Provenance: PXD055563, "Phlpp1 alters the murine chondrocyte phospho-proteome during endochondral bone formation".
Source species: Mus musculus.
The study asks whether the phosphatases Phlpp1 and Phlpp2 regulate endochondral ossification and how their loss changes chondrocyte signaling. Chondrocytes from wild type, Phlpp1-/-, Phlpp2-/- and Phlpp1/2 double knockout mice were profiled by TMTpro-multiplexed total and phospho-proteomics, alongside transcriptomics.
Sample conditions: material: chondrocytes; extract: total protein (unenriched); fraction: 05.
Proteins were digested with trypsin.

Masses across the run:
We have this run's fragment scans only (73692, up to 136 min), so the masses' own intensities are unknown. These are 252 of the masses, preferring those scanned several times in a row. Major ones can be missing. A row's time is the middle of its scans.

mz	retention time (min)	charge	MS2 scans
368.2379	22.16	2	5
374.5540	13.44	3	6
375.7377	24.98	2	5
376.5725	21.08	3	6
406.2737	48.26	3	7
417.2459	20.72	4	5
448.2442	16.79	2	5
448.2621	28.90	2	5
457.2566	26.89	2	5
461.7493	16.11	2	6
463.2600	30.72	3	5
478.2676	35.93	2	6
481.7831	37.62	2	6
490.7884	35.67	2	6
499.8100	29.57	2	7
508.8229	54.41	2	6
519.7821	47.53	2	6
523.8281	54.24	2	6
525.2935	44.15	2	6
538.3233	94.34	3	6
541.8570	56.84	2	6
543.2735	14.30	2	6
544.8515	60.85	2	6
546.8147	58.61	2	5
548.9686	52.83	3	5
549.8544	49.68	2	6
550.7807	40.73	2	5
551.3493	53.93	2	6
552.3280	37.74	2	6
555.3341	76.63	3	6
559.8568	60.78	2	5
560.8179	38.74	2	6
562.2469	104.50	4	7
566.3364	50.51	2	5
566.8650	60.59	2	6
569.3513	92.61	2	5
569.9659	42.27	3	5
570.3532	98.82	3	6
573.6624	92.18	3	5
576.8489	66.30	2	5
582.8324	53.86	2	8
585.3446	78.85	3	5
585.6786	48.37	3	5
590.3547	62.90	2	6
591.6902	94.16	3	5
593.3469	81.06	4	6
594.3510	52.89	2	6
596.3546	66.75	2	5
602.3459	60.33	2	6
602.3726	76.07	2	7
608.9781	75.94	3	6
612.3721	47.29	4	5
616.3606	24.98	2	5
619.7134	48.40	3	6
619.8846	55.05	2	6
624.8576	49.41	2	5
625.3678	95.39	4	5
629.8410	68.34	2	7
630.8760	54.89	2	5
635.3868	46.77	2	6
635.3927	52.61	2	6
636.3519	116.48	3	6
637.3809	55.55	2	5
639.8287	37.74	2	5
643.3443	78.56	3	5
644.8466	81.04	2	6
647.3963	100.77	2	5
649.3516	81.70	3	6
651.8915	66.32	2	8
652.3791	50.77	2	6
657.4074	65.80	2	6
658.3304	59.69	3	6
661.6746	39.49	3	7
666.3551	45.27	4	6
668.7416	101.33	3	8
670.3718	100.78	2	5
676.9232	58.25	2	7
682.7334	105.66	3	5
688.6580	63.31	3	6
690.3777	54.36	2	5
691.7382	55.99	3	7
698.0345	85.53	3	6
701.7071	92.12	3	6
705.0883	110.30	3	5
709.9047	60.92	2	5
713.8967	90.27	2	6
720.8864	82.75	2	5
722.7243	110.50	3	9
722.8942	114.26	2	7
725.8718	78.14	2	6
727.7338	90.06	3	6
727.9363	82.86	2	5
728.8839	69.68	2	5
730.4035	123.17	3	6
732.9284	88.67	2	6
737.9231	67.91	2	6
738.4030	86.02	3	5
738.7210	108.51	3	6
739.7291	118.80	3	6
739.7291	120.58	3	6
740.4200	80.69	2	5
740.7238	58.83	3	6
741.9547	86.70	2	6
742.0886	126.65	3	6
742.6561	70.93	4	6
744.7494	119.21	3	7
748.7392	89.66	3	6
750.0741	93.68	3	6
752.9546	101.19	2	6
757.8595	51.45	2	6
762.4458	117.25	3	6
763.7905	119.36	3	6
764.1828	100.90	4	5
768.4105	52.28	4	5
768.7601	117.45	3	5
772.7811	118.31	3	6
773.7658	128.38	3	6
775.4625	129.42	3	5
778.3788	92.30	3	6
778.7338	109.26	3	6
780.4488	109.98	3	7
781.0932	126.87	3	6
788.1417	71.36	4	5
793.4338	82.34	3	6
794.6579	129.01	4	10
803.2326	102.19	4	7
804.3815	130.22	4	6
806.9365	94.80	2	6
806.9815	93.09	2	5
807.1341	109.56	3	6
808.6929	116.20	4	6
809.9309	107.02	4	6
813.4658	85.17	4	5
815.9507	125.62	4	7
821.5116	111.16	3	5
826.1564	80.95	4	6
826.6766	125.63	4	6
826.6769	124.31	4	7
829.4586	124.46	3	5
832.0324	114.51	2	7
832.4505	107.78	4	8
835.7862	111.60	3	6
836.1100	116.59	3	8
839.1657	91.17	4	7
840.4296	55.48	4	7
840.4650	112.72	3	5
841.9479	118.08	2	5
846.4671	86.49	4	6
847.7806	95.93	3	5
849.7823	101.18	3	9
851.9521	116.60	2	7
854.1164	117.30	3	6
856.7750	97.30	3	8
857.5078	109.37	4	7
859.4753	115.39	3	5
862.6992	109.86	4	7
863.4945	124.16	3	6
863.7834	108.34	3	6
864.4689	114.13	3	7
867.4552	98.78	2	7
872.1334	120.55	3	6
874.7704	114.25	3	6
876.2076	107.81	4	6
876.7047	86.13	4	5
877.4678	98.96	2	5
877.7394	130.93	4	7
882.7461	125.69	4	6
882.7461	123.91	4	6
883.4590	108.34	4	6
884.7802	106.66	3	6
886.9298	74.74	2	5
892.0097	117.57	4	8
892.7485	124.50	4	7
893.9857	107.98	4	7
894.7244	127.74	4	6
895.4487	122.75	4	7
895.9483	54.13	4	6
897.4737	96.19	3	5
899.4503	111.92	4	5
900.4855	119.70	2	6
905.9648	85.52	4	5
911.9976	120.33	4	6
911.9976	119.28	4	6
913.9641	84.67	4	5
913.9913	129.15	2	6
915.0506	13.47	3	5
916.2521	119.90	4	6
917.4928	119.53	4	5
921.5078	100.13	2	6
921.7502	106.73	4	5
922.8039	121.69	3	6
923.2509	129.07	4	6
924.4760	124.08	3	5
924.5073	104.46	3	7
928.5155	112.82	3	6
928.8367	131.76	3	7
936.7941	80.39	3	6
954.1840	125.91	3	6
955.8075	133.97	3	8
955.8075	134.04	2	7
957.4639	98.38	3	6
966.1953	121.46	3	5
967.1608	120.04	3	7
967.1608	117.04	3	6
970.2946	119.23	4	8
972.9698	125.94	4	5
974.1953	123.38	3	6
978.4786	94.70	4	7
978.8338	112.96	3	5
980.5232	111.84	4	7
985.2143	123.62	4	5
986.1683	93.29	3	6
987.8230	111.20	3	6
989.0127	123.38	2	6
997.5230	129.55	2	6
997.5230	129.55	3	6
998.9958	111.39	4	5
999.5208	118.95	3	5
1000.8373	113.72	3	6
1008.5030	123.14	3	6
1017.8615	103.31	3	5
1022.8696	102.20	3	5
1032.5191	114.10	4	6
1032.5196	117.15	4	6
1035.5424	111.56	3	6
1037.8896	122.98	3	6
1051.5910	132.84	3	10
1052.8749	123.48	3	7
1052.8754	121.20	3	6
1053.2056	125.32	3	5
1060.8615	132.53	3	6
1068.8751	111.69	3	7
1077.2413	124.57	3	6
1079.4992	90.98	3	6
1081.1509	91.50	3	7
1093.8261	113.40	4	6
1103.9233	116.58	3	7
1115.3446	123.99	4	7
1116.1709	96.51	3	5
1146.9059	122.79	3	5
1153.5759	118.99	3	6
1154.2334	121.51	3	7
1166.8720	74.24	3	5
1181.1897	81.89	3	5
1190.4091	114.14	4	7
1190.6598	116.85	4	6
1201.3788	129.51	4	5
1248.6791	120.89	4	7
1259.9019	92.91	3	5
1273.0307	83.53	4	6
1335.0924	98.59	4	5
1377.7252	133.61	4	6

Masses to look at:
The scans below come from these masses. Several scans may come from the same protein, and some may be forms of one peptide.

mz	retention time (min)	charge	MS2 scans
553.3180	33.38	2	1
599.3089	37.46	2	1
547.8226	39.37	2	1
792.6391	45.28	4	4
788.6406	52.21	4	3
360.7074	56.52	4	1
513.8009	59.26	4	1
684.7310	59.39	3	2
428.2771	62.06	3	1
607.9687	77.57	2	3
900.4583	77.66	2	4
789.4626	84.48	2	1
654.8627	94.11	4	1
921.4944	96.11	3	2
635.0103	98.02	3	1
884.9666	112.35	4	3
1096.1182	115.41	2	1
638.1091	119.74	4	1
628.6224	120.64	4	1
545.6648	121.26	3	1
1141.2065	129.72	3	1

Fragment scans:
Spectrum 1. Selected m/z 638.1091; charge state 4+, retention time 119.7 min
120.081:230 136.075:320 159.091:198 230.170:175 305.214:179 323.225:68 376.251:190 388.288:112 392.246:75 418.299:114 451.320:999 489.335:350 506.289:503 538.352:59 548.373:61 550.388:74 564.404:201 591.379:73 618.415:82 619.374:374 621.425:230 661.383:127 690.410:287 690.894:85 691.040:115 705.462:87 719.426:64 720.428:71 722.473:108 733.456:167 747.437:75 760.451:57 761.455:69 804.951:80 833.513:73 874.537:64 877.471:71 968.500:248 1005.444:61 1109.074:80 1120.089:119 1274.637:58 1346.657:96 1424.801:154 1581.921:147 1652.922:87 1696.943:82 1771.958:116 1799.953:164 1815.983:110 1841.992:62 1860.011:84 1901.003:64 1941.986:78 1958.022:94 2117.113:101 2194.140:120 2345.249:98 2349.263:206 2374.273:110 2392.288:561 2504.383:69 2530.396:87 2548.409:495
Labelled peaks: -
Ranking: no confident match

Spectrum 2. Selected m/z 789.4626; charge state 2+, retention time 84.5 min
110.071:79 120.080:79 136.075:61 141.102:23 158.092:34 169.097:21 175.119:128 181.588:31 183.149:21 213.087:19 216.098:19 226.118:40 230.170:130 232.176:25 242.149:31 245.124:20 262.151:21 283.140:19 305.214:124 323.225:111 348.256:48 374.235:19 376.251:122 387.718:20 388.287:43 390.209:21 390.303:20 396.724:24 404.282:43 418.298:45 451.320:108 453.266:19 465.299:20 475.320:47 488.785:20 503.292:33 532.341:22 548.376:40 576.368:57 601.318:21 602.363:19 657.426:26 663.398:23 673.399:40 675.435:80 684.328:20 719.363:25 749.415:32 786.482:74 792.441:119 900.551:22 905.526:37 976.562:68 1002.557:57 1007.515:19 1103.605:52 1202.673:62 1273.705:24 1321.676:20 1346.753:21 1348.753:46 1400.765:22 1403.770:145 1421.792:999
Labelled peaks: y1 +R (175.12) | y2 +S (262.15) | y3 +Q (390.21) | y4 +L (503.29) | y5 +V (602.36) | y6 +A (673.40) | y7 +I (786.48) | y9 +SE (1002.56) | y10 +T (1103.61) | y11 +V (1202.67) | b1 +(+304.21)-A (376.25) | b2 +V (475.32) | b3 +T (576.37) | b4 +S (663.40) | b5 +E (792.44) | b6 +I (905.53) | b7 +A (976.56) | y1-NH3 (158.09) | y2-NH3 (245.12) | a1 (348.26) | a3 (548.38) | cleaved tag (305.21)
Ranking:
* (+304.21)-AVTSEIAVLQSR 0.99

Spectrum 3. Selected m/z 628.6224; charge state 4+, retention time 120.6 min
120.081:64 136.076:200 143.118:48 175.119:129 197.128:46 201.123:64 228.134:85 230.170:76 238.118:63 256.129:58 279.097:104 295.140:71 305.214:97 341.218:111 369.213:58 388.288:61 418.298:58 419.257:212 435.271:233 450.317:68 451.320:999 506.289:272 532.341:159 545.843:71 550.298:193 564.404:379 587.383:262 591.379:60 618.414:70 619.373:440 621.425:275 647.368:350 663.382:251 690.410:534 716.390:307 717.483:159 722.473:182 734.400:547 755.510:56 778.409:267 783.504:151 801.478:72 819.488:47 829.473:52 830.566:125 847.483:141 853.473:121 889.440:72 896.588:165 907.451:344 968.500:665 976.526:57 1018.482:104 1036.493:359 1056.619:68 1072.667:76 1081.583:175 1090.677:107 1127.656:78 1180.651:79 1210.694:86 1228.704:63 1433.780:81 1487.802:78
Labelled peaks: y1 +K(+304.21) (451.32) | y2 +I (564.40) | y3 +G (621.43) | y4 +T (722.47) | y8 (1090.68) | y8++ (545.84) | b2 +(+304.21)-SN (506.29) | b3 +L (619.37) | b4 +A (690.41) | b5 +Y (853.47) | b6 +D (968.50) | b7 +I (1081.58) | b8 +V (1180.65) | y8-H2O (1072.67) | a3 (591.38) | NL internal (228.13) | PTG-H2O internal (238.12) | PTG internal (256.13) | YD internal (279.10) | IVQ internal (341.22) | LPTG internal (369.21) | immonium Y (136.08) | cleaved tag (305.21)
Ranking:
* (+304.21)-SNLAYDIVQLPTGLTGIK(+304.21) 0.98
Likely interfering peptide: (+304.21)-NLDSLEEDLDFLR/3 at m/z 628.33, with y1 (175.12) | y3 (435.27) | b2 (532.34) | y4 (550.30) | b3 (647.37) | y5 (663.38) | b4 (734.40) | y6 (778.41) | b5 (847.48) | y7 (907.45) | b6 (976.53) | y8 (1036.49)

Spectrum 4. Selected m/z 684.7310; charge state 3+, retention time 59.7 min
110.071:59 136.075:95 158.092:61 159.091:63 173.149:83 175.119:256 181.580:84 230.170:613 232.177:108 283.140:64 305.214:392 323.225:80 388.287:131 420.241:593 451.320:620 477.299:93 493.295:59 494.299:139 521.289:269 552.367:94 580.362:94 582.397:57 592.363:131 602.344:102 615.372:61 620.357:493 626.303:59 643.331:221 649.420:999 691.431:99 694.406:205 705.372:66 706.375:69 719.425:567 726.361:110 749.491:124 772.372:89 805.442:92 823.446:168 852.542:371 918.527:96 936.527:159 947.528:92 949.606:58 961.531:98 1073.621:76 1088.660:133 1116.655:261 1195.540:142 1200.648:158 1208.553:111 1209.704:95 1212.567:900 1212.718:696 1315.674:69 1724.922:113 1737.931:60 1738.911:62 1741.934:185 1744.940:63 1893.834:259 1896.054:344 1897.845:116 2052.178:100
Labelled peaks: y1 +K(+304.21) (451.32) | y2 +E (580.36) | y3 +N (694.41) | y4 +E (823.45) | y5 +L (936.53) | y7 +TY (1200.65) | y8 +D (1315.67) | b2 +(+304.21)-K(+304.21)D (852.54) | b3++ +T (477.30) | b4 +Y (1116.66) | b5++ +L (615.37) | y4-H2O (805.44) | y5-H2O (918.53) | b5-NH3 (1212.72) | a4 (1088.66) | precursor (2052.18) | immonium Y (136.08) | cleaved tag (305.21)
Ranking:
* (+304.21)-K(+304.21)DTYLENEK(+304.21) 0.99

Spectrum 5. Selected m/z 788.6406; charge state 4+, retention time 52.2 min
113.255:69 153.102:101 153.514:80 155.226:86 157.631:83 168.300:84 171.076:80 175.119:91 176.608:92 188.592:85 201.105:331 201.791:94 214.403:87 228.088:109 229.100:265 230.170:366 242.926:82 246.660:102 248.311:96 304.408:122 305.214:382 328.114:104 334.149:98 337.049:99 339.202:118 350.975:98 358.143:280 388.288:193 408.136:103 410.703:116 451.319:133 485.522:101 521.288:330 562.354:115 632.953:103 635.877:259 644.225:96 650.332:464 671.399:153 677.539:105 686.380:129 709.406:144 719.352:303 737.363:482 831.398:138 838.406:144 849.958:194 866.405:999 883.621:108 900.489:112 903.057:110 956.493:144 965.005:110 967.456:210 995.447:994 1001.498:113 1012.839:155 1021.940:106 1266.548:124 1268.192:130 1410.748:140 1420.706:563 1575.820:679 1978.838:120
Labelled peaks: y1 +K(+304.21) (451.32) | y3 +EE (709.41) | y5++ +K(+304.21)E (635.88) | y6++ +A (671.40) | y9++ +DQN (849.96) | y10++ +T (900.49) | y11++ +E (965.01) | b2 +(+304.21)-SE (521.29) | b3 +E (650.33) | b4 +S (737.36) | b5 +E (866.41) | b6 +E (995.45) | y2-H2O (562.35) | y11-NH3++ (956.49) | b4-H2O (719.35) | a5 (838.41) | a6 (967.46) | EPM internal (358.14) | cleaved tag (305.21)
Ranking:
* (+304.21)-SEESEEPMETDQNAK(+304.21)EEEK(+304.21) 0.99

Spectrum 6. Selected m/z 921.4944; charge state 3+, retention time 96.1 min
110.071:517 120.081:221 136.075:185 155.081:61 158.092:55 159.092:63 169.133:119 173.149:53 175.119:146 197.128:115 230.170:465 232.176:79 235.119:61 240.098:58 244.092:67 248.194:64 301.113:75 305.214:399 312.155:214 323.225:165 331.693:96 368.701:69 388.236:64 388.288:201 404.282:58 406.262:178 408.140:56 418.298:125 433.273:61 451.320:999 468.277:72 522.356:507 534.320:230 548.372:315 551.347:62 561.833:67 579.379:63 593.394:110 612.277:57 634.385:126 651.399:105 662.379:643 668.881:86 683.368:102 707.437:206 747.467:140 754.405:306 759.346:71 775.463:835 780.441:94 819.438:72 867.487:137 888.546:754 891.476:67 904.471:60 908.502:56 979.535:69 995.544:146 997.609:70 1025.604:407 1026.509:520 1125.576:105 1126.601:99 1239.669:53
Labelled peaks: y1 +K(+304.21) (451.32) | y2 +A (522.36) | y3 +E (651.40) | y4 +E (780.44) | y5 +Q (908.50) | y6 +A (979.54) | y7 +F (1126.60) | b1 +(+304.21)-T (406.26) | b2 +Q (534.32) | b3 +Q (662.38) | b4 +L (775.46) | b5 +L (888.55) | b6 +H (1025.60) | b7++ +P (561.83) | b9++ +VD (668.88) | y5-NH3 (891.48) | a3 (634.39) | a4 (747.47) | a6 (997.61) | PV-CO internal (169.13) | PV internal (197.13) | HP internal (235.12) | PVD internal (312.16) | PVDWN internal (612.28) | PVDWNF internal (759.35) | immonium H (110.07) | immonium F (120.08) | immonium W (159.09) | cleaved tag (305.21)
Ranking:
* (+304.21)-TQQLLHPVDWNFAQEEAK(+304.21) 0.99
Likely interfering peptide: (+304.21)-YAGSALQYEDVGTAVQNLQK(+304.21)/3 at m/z 921.83, with y2 (579.38) | b4 (683.37) | b5 (754.41) | b6 (867.49) | b7 (995.54)

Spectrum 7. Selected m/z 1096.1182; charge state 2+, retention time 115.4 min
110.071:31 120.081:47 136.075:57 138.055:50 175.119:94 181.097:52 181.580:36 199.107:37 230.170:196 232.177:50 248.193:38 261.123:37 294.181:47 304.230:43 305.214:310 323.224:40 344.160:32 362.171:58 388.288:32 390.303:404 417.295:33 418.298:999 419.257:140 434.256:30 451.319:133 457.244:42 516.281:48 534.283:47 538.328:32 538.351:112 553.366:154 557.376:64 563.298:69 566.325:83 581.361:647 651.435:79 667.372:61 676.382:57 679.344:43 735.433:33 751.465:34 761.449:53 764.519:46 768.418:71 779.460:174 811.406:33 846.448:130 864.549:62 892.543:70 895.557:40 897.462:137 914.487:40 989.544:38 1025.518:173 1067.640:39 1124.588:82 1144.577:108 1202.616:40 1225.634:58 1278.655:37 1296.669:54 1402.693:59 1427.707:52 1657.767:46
Labelled peaks: y1 +K(+304.21) (451.32) | y2 +S (538.35) | y3 +L (651.44) | y4 +L (764.52) | y5 +M (895.56) | y7 +TA (1067.64) | b1 +(+304.21)-N (419.26) | b2 +F (566.33) | b3 +T (667.37) | b4 +T (768.42) | b5 +E (897.46) | b6 +Q (1025.52) | b7 +V (1124.59) | b8 +T (1225.63) | b9 +A (1296.67) | b10 +M (1427.71) | b9-H2O (1278.66) | a2 (538.33) | immonium F (120.08) | cleaved tag (305.21)
Ranking:
* (+304.21)-NFTTEQVTAMLLSK(+304.21) 0.99

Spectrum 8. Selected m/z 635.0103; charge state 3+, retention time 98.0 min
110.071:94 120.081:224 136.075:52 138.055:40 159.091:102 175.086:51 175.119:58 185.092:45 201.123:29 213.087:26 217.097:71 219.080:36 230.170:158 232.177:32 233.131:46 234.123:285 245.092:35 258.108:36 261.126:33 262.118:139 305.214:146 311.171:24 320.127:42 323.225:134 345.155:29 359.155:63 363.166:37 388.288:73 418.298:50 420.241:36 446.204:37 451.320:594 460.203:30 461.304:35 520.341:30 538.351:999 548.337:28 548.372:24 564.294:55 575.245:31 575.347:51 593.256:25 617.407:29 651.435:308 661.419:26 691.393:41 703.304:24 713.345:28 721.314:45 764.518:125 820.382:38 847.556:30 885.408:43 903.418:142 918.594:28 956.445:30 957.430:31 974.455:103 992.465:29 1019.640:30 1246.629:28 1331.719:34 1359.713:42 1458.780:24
Relative to scan 7, this peptide measures about 288.21 Da lighter. Shared peaks include that scan's y1, y2, y3 and y4.
Labelled peaks: y1 +K(+304.21) (451.32) | y2 +S (538.35) | y3 +L (651.44) | y4 +L (764.52) | b2 +NF (262.12) | b3 +T (363.17) | b5 +TE (593.26) | b6 +Q (721.31) | b7 +V (820.38) | b9 +TA (992.47) | y2-H2O (520.34) | y5-CH4SO (847.56) | y6-CH4SO (918.59) | y7-CH4SO (1019.64) | b2-NH3 (245.09) | b3-H2O (345.16) | b4-H2O (446.20) | b5-H2O (575.25) | b6-H2O (703.30) | b8-H2O (903.42) | b9-H2O (974.46) | a2 (234.12) | VT internal (201.12) | AM(+15.99) internal (219.08) | M(+15.99)L-CO internal (233.13) | EQ internal (258.11) | M(+15.99)L internal (261.13) | TAM(+15.99) internal (320.13) | TEQ internal (359.16) | TTEQ internal (460.20) | immonium F (120.08) | cleaved tag (305.21)
Ranking:
* NFTTEQVTAM(+15.99)LLSK(+304.21) 0.99

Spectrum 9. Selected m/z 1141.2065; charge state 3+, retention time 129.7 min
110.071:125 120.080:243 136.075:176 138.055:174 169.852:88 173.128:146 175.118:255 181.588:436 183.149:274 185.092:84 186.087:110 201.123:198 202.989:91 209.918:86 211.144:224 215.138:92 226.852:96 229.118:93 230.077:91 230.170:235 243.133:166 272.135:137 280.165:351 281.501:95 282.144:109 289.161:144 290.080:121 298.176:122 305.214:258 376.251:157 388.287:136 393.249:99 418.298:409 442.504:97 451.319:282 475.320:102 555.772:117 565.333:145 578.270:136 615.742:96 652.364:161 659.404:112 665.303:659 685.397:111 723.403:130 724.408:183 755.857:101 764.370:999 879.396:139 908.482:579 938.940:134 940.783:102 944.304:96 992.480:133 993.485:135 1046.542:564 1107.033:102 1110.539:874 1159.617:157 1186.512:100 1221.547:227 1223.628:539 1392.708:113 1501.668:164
Labelled peaks: y1 +R (175.12) | y2 +N (289.16) | y5 +GTM (578.27) | y6 +S (665.30) | y7 +V (764.37) | y8 +D (879.40) | y9 +I (992.48) | y11 +ND (1221.55) | b1 +(+304.21)-L (418.30) | b2 +M(+15.99) (565.33) | b3 +S (652.36) | b4 +A (723.40) | b6 +NA (908.48) | b8 +SD (1110.54) | b9 +L (1223.63) | y2-NH3 (272.14) | b4-CH4SO (659.40) | b8-CH4SO (1046.54) | LS-CO internal (173.13) | LP-CO internal (183.15) | AN internal (186.09) | LS internal (201.12) | LP internal (211.14) | IE-CO internal (215.14) | DL internal (229.12) | ND internal (230.08) | IE internal (243.13) | PLS-H2O internal (280.17) | EC(+57.02) internal (290.08) | PLS internal (298.18) | immonium F (120.08) | cleaved tag (305.21) | y9 isotope (993.49)
Ranking:
* (+304.21)-LM(+15.99)SANASDLPLSIEC(+57.02)FMNDIDVSGTMNR 0.99

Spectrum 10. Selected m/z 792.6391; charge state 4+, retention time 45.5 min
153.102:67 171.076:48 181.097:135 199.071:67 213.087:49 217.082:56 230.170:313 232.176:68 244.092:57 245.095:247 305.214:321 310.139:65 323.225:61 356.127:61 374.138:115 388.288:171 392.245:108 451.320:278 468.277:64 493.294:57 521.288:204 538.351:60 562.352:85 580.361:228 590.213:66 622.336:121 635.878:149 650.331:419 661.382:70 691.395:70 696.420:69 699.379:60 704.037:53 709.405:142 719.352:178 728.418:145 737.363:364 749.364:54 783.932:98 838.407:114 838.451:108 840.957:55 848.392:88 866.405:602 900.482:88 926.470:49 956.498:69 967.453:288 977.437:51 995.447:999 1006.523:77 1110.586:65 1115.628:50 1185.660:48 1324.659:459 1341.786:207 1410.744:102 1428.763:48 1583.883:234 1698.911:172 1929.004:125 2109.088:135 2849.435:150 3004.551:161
Against scan 5, this peptide measures about 15.99 Da heavier. Shared peaks include scan 5's b3, b4, b5, b6, y1, y3, y5++ and y10++.
Labelled peaks: y1 +K(+304.21) (451.32) | y2 +E (580.36) | y3 +E (709.41) | y4 +E (838.45) | y5++ +K(+304.21) (635.88) | y6 +A (1341.79) | y7++ +N (728.42) | y8 +Q (1583.88) | y9 +D (1698.91) | y10++ +T (900.48) | y11 +E (1929.00) | b1 +(+304.21)-S (392.25) | b2 +E (521.29) | b3 +E (650.33) | b4 +S (737.36) | b5 +E (866.41) | b6 +E (995.45) | y2-H2O (562.35) | y3-H2O (691.40) | y8-NH3++ (783.93) | y9-H2O++ (840.96) | y11-NH3++ (956.50) | y13-CH4SO (2109.09) | b4-H2O (719.35) | b5-H2O (848.39) | b6-H2O (977.44) | a2 (493.29) | a3 (622.34) | a5 (838.41) | a6 (967.45) | ES-H2O internal (199.07) | ES internal (217.08) | DQ internal (244.09) | PM(+15.99) internal (245.10) | EPM(+15.99)-H2O internal (356.13) | EPM(+15.99) internal (374.14) | PM(+15.99)ETD internal (590.21) | cleaved tag (305.21)
Ranking:
* (+304.21)-SEESEEPM(+15.99)ETDQNAK(+304.21)EEEK(+304.21) 0.99

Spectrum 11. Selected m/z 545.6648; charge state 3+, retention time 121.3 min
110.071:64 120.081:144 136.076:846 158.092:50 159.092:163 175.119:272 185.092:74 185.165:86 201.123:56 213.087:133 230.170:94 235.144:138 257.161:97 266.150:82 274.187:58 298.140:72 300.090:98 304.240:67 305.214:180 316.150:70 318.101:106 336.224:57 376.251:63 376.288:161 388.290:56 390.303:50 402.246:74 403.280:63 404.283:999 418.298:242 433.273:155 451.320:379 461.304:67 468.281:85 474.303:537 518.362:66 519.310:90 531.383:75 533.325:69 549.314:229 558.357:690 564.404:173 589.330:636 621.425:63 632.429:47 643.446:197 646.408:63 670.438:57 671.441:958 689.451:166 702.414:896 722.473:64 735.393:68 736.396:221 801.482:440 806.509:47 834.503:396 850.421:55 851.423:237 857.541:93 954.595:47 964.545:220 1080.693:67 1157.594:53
Labelled peaks: y1 +R (175.12) | y2 +V (274.19) | y4 +SI (474.30) | y5 +D (589.33) | y6 +I (702.41) | y7 +V (801.48) | y8 +Y (964.55) | b1 +(+304.21)-V (404.28) | b3 +PG (558.36) | b4 +L (671.44) | b5 +Y (834.50) | y1-NH3 (158.09) | y2-NH3 (257.16) | a1 (376.29) | a4 (643.45) | a5 (806.51) | SI internal (201.12) | IDS-H2O internal (298.14) | IDS internal (316.15) | immonium Y (136.08) | cleaved tag (305.21)
Ranking:
* (+304.21)-VPGLYVIDSIVR 0.99

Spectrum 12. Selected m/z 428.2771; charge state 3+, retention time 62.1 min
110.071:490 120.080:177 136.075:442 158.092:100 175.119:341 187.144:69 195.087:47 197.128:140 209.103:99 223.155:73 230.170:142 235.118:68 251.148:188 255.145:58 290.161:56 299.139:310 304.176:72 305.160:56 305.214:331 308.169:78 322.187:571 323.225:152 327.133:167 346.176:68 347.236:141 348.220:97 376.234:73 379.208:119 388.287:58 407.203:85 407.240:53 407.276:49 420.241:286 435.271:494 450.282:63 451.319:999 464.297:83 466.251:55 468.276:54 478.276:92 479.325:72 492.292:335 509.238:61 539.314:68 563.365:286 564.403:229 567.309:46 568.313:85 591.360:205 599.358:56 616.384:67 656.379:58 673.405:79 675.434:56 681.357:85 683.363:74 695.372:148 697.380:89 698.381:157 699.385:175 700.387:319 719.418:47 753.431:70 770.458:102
Labelled peaks: y1 +K(+304.21) (451.32) | y2 +I (564.40) | b3 +LAH (322.19) | b4 +L (435.27) | b5 +G (492.29) | b6 +V (591.36) | b7 +Q (719.42) | y3-NH3 (675.43) | b3-H2O (304.18) | a4 (407.28) | a5 (464.30) | a6 (563.37) | HLG internal (308.17) | AHLG internal (379.21) | HLGV internal (407.24) | immonium H (110.07) | cleaved tag (305.21)
Ranking:
* LAHLGVQIK(+304.21) 0.99

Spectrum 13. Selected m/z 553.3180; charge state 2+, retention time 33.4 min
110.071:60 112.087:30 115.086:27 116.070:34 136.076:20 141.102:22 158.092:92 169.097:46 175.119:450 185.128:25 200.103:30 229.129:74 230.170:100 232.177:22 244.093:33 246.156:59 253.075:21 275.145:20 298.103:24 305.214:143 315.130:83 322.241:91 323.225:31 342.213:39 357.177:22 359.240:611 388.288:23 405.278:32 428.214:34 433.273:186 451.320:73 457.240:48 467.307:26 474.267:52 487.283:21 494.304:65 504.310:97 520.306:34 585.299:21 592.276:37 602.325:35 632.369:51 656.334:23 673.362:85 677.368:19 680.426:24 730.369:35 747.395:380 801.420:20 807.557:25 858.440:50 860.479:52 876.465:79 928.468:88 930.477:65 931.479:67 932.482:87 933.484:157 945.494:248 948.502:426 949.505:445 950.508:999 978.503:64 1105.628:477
Labelled peaks: y1 +R (175.12) | y2 +A (246.16) | y3 +L (359.24) | y4 +D (474.27) | y5 +Q (602.33) | y6 +A (673.36) | b1 +(+304.21)-Q (433.27) | b2 +A (504.31) | b3 +Q (632.37) | b4 +D (747.40) | b5 +L (860.48) | y1-NH3 (158.09) | y2-NH3 (229.13) | y3-NH3 (342.21) | y4-NH3 (457.24) | y5-NH3 (585.30) | y6-NH3 (656.33) | b2-NH3 (487.28) | b4-NH3 (730.37) | a1 (405.28) | precursor (1105.63) | AQD internal (315.13) | QDL internal (357.18) | AQDL internal (428.21) | immonium R-NH3 (112.09) | cleaved tag (305.21)
Ranking:
* (+304.21)-QAQDLAR 0.99

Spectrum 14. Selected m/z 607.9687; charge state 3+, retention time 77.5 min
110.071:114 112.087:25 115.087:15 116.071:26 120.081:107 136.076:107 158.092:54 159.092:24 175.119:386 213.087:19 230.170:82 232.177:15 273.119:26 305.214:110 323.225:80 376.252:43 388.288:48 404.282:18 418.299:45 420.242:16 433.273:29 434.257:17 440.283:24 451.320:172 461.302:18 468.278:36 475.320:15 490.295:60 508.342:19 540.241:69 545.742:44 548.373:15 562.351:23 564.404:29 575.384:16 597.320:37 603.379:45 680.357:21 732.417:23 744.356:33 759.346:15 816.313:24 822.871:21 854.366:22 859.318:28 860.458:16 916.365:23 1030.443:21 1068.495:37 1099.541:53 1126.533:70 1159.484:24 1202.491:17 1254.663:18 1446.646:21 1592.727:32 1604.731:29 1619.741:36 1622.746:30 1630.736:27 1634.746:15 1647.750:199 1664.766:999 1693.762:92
Labelled peaks: y1 +R (175.12) | y4 +YSD (540.24) | y7 +ANE (854.37) | y9 +TI (1068.50) | y13 (1446.65) | b1 +(+304.21)-A (376.25) | b2 +G (433.27) | b3 +G (490.30) | b4 +I (603.38) | y1-NH3 (158.09) | y2-NH3 (273.12) | y10-NH3 (1202.49) | a4 (575.38) | immonium R-NH3 (112.09) | immonium Y (136.08) | cleaved tag (305.21)
Ranking:
* (+304.21)-AGGIETIANEYSDR with a sodium ion in place of a proton (+21.982 Da) (unlocalised) 0.90

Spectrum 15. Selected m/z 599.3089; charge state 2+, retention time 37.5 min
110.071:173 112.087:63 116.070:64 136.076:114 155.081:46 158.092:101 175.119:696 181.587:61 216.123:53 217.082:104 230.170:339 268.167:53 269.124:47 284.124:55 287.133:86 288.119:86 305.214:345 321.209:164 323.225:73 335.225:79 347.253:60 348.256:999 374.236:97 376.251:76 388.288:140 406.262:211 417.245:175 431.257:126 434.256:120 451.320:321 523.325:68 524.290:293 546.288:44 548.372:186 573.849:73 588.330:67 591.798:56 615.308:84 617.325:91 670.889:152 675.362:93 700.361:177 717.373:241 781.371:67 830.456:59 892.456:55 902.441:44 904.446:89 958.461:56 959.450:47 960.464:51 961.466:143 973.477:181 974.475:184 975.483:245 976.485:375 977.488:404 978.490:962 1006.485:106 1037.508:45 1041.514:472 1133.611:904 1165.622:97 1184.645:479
Labelled peaks: y1 +R (175.12) | y3 +LE (417.25) | y4 +E (546.29) | y5 +A (617.33) | b1 +(+304.21)-E (434.26) | b4 +M(+15.99)AE (781.37) | y1-NH3 (158.09) | y2-NH3 (287.13) | y6-CH4SO (700.36) | b3-CH4SO (588.33) | b4-CH4SO (717.37) | b5-CH4SO (830.46) | a1 (406.26) | immonium R-NH3 (112.09) | cleaved tag (305.21)
Ranking:
* (+304.21)-EM(+15.99)AELER 0.90

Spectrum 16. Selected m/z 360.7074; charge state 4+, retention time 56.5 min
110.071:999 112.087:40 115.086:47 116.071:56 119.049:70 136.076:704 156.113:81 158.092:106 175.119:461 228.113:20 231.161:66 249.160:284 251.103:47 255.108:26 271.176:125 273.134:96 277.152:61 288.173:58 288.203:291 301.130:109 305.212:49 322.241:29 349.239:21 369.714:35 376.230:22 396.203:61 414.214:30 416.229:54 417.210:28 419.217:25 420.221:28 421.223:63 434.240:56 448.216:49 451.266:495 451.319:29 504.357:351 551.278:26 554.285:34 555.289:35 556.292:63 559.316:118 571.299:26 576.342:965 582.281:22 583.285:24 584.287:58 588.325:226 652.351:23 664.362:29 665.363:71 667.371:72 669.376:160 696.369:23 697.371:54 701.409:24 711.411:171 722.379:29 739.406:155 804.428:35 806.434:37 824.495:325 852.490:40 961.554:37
Labelled peaks: y1 +R (175.12) | y2 +I (288.20) | y3 +Y (451.27) | y4 +H (588.33) | y5 +L (701.41) | b1++ +(+304.21)-R (231.16) | b2 +D (576.34) | b3 +Y (739.41) | b4 +L (852.49) | y1-NH3 (158.09) | y2-NH3 (271.18) | y3-NH3 (434.24) | y4-NH3 (571.30) | b2-NH3 (559.32) | b3-NH3 (722.38) | a3 (711.41) | a4 (824.50) | YL-CO internal (249.16) | HY-CO internal (273.13) | YL internal (277.15) | HY internal (301.13) | YLH internal (414.21) | immonium H (110.07) | immonium R-NH3 (112.09) | immonium Y (136.08) | cleaved tag (305.21)
Ranking:
* (+304.21)-RDYLHYIR 0.99

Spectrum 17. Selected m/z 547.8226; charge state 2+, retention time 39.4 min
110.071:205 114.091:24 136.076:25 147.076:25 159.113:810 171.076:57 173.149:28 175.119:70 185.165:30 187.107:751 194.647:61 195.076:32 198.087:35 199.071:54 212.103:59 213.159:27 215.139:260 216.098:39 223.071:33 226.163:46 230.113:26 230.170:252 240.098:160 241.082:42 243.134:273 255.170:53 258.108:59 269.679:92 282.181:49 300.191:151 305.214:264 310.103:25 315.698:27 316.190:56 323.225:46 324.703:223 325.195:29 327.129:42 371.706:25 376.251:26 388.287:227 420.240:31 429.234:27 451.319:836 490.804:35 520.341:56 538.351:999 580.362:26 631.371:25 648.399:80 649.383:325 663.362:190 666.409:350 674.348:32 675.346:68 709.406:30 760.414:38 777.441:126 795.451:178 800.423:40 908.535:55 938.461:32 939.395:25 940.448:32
Labelled peaks: y1 +K(+304.21) (451.32) | y2 +S (538.35) | y3 +Q (666.41) | y4 +E (795.45) | y5 +L (908.54) | b2 +SV (187.11) | b3 +L (300.19) | b4 +E (429.23) | y2-H2O (520.34) | y3-H2O (648.40) | y3-NH3 (649.38) | y4-H2O (777.44) | b3-H2O (282.18) | a2 (159.11) | VL-CO internal (185.17) | QS-H2O internal (198.09) | VL internal (213.16) | LE-CO internal (215.14) | QS internal (216.10) | EQ-CO internal (230.11) | EQ-H2O internal (240.10) | LE internal (243.13) | EQ internal (258.11) | cleaved tag (305.21)
Ranking:
* SVLEQSK(+304.21) 0.98

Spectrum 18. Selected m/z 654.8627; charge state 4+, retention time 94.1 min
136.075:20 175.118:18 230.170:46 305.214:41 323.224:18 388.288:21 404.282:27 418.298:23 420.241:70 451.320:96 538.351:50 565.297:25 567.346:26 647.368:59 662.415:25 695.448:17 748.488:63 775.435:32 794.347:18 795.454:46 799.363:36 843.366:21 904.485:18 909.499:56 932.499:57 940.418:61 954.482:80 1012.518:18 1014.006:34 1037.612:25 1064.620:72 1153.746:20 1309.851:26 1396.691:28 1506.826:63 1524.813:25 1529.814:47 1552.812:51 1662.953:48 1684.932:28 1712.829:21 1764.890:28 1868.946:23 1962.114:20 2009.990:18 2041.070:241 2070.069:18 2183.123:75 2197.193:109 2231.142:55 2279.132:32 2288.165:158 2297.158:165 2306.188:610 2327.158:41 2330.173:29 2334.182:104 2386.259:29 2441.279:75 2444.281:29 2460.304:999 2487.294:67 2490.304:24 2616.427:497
Labelled peaks: y1 +K(+304.21) (451.32) | y2 +S (538.35) | y4 +PL (748.49) | y6 +C(+57.02)R (1064.62) | y11++ (775.44) | y12 +I (1662.95) | y17 (2197.19) | b1 +(+304.21)-D (420.24) | b3 +VQ (647.37) | b6 +IGD(+21.98) (954.48) | b12 (1552.81) | b14 +C(+57.02)R (1868.95) | a12 (1524.81) | precursor (2616.43) | cleaved tag (305.21)
Ranking:
* (+304.21)-DVQIGDIVTVGEC(+57.02)RPLSK(+304.21), carrying a sodium ion in place of a proton (+21.982 Da) at an undetermined site 0.90

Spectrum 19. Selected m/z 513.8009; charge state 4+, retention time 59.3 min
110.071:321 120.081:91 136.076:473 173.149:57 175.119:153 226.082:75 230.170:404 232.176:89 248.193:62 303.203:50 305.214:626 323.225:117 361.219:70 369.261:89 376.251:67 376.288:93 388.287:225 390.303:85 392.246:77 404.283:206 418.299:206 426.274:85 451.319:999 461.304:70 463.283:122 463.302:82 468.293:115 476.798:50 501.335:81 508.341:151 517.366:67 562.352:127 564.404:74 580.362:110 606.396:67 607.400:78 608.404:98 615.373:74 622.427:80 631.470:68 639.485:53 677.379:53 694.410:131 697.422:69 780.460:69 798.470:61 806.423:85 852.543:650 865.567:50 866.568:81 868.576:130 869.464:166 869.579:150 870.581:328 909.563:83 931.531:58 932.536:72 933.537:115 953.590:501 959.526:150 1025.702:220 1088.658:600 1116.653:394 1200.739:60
The same neutral mass as scan 4, in a different charge state and at about the same time. The peaks in common include that scan's b2, b4, b5++, y1, y2 and y3.
Labelled peaks: y1 +K(+304.21) (451.32) | y2 +E (580.36) | y3 +N (694.41) | b1++ +(+304.21)-K(+304.21) (369.26) | b2 +D (852.54) | b3 +T (953.59) | b4 +Y (1116.65) | b5++ +L (615.37) | y2-H2O (562.35) | y3-NH3 (677.38) | y4-NH3 (806.42) | b3-H2O++ (468.29) | a4 (1088.66) | immonium Y (136.08) | cleaved tag (305.21)
Ranking:
* (+304.21)-K(+304.21)DTYLENEK(+304.21) 0.99

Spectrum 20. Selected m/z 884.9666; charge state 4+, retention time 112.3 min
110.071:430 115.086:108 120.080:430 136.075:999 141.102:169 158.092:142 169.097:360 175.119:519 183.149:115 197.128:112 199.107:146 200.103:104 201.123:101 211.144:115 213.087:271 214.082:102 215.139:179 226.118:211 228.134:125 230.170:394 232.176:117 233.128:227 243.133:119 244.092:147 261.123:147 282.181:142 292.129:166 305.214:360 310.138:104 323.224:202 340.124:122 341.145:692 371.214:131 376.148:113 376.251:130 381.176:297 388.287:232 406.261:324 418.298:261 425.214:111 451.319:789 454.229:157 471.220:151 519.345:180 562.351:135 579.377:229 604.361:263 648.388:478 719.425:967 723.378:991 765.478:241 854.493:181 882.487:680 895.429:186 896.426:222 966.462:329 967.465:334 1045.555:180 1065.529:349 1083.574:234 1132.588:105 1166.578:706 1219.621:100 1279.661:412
Labelled peaks: y1 +K(+304.21) (451.32) | y2 +Q (579.38) | y4 +SV (765.48) | b1 +(+304.21)-T (406.26) | b2 +L (519.35) | b3 +E (648.39) | b4 +A (719.43) | b5 +Y (882.49) | b6 +Y (1045.56) | b7 +S (1132.59) | b8 +S (1219.62) | y2-NH3 (562.35) | a5 (854.49) | PAI internal (282.18) | PDP internal (310.14) | PQD internal (341.15) | YPD internal (376.15) | PDPA internal (381.18) | PQDL internal (454.23) | immonium F (120.08) | immonium Y (136.08) | cleaved tag (305.21)
Ranking:
* (+304.21)-TLEAYYSSPQDLPYPDPAIAQFSVQK(+304.21) 0.90

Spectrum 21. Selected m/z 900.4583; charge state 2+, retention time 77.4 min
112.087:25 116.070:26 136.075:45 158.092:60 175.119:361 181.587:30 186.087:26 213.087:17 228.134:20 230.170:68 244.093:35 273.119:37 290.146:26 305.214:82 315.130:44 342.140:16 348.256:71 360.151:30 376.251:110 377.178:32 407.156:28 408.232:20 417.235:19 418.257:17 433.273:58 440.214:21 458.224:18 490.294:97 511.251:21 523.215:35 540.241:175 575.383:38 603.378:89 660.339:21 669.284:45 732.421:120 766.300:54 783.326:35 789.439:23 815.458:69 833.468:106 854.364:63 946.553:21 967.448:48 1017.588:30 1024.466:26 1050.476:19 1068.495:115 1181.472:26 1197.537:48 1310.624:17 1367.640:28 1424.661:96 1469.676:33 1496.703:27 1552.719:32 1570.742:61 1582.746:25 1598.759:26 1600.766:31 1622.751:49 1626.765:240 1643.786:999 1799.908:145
Relative to scan 14, this peptide measures about 21.98 Da lighter. Shared peaks include that scan's b1, b2, b3, b4, y1, y4, y7 and y9. Moved by the same mass: scan 14's y13 to 1424.66.
Labelled peaks: y1 +R (175.12) | y2 +D (290.15) | y3 +S (377.18) | y4 +Y (540.24) | y5 +E (669.28) | y6 +N (783.33) | y7 +A (854.36) | y8 +I (967.45) | y9 +T (1068.50) | y10 +E (1197.54) | y11 +I (1310.62) | y12 +G (1367.64) | y13 +G (1424.66) | b1 +(+304.21)-A (376.25) | b2 +G (433.27) | b3 +G (490.29) | b4 +I (603.38) | b5 +E (732.42) | b6 +T (833.47) | b7 +I (946.55) | b8 +A (1017.59) | y1-NH3 (158.09) | y2-NH3 (273.12) | y3-NH3 (360.15) | y4-NH3 (523.22) | y6-NH3 (766.30) | y9-H2O (1050.48) | b6-H2O (815.46) | a1 (348.26) | a4 (575.38) | precursor (1799.91) | AN internal (186.09) | GGI internal (228.13) | NE internal (244.09) | ANE internal (315.13) | NEY internal (407.16) | immonium R-NH3 (112.09) | immonium Y (136.08) | cleaved tag (305.21)
Ranking:
* (+304.21)-AGGIETIANEYSDR 0.99

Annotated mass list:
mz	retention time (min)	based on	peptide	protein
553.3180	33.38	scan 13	(+304.21)-QAQDLAR	Hras
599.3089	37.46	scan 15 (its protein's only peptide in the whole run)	(+304.21)-EM(+15.99)AELER	Commd5 (rests on one peptide)
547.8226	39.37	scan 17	SVLEQSK(+304.21)	Hspa4
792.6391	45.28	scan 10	(+304.21)-SEESEEPM(+15.99)ETDQNAK(+304.21)EEEK(+304.21)	Hspa4
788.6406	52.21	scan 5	(+304.21)-SEESEEPMETDQNAK(+304.21)EEEK(+304.21)	Hspa4
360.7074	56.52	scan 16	(+304.21)-RDYLHYIR	Rps11
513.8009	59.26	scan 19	(+304.21)-K(+304.21)DTYLENEK(+304.21)	Rpn1
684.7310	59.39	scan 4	(+304.21)-K(+304.21)DTYLENEK(+304.21)	Rpn1
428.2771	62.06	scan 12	LAHLGVQIK(+304.21)	Rpn1
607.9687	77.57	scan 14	(+304.21)-AGGIETIANEYSDR plus a sodium ion in place of a proton (+21.982 Da), site not determined	Hspa4
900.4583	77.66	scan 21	(+304.21)-AGGIETIANEYSDR	Hspa4
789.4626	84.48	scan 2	(+304.21)-AVTSEIAVLQSR	Rpn1
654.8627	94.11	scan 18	(+304.21)-DVQIGDIVTVGEC(+57.02)RPLSK(+304.21) with a sodium ion in place of a proton (+21.982 Da) (unlocalised)	Rps11
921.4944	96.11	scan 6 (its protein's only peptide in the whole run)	(+304.21)-TQQLLHPVDWNFAQEEAK(+304.21)	Cln8 (rests on one peptide)
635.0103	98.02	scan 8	NFTTEQVTAM(+15.99)LLSK(+304.21)	Hspa4
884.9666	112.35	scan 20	(+304.21)-TLEAYYSSPQDLPYPDPAIAQFSVQK(+304.21)	Hspa4
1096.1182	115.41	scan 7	(+304.21)-NFTTEQVTAMLLSK(+304.21)	Hspa4
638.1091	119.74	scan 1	no label	-
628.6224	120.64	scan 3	(+304.21)-SNLAYDIVQLPTGLTGIK(+304.21)	Hspa4
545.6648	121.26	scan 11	(+304.21)-VPGLYVIDSIVR	Scaf8 (or a close relative)
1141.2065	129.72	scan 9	(+304.21)-LM(+15.99)SANASDLPLSIEC(+57.02)FMNDIDVSGTMNR	Hspa4

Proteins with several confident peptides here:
- Scans 2, 4, 12 and 19: 3 peptides of Dolichyl-diphosphooligosaccharide--protein glycosyltransferase subunit 1 (Rpn1, Q91YQ5). These scans cover residues 82-90, 526-537 and 580-588 of its 608 residues.
- Scans 3, 5, 7, 8, 9, 10, 14, 17, 20 and 21: 7 peptides of Heat shock 70 kDa protein 4 (Hspa4, Q61316). These scans cover residues 20-33, 85-102, 111-124, 276-303, 323-329, 441-466 and 503-521 of its 841 residues.
- Scans 16 and 18: 2 peptides of Small ribosomal subunit protein uS17 (Rps11, P62281). These scans cover residues 90-97 and 119-136 of its 158 residues.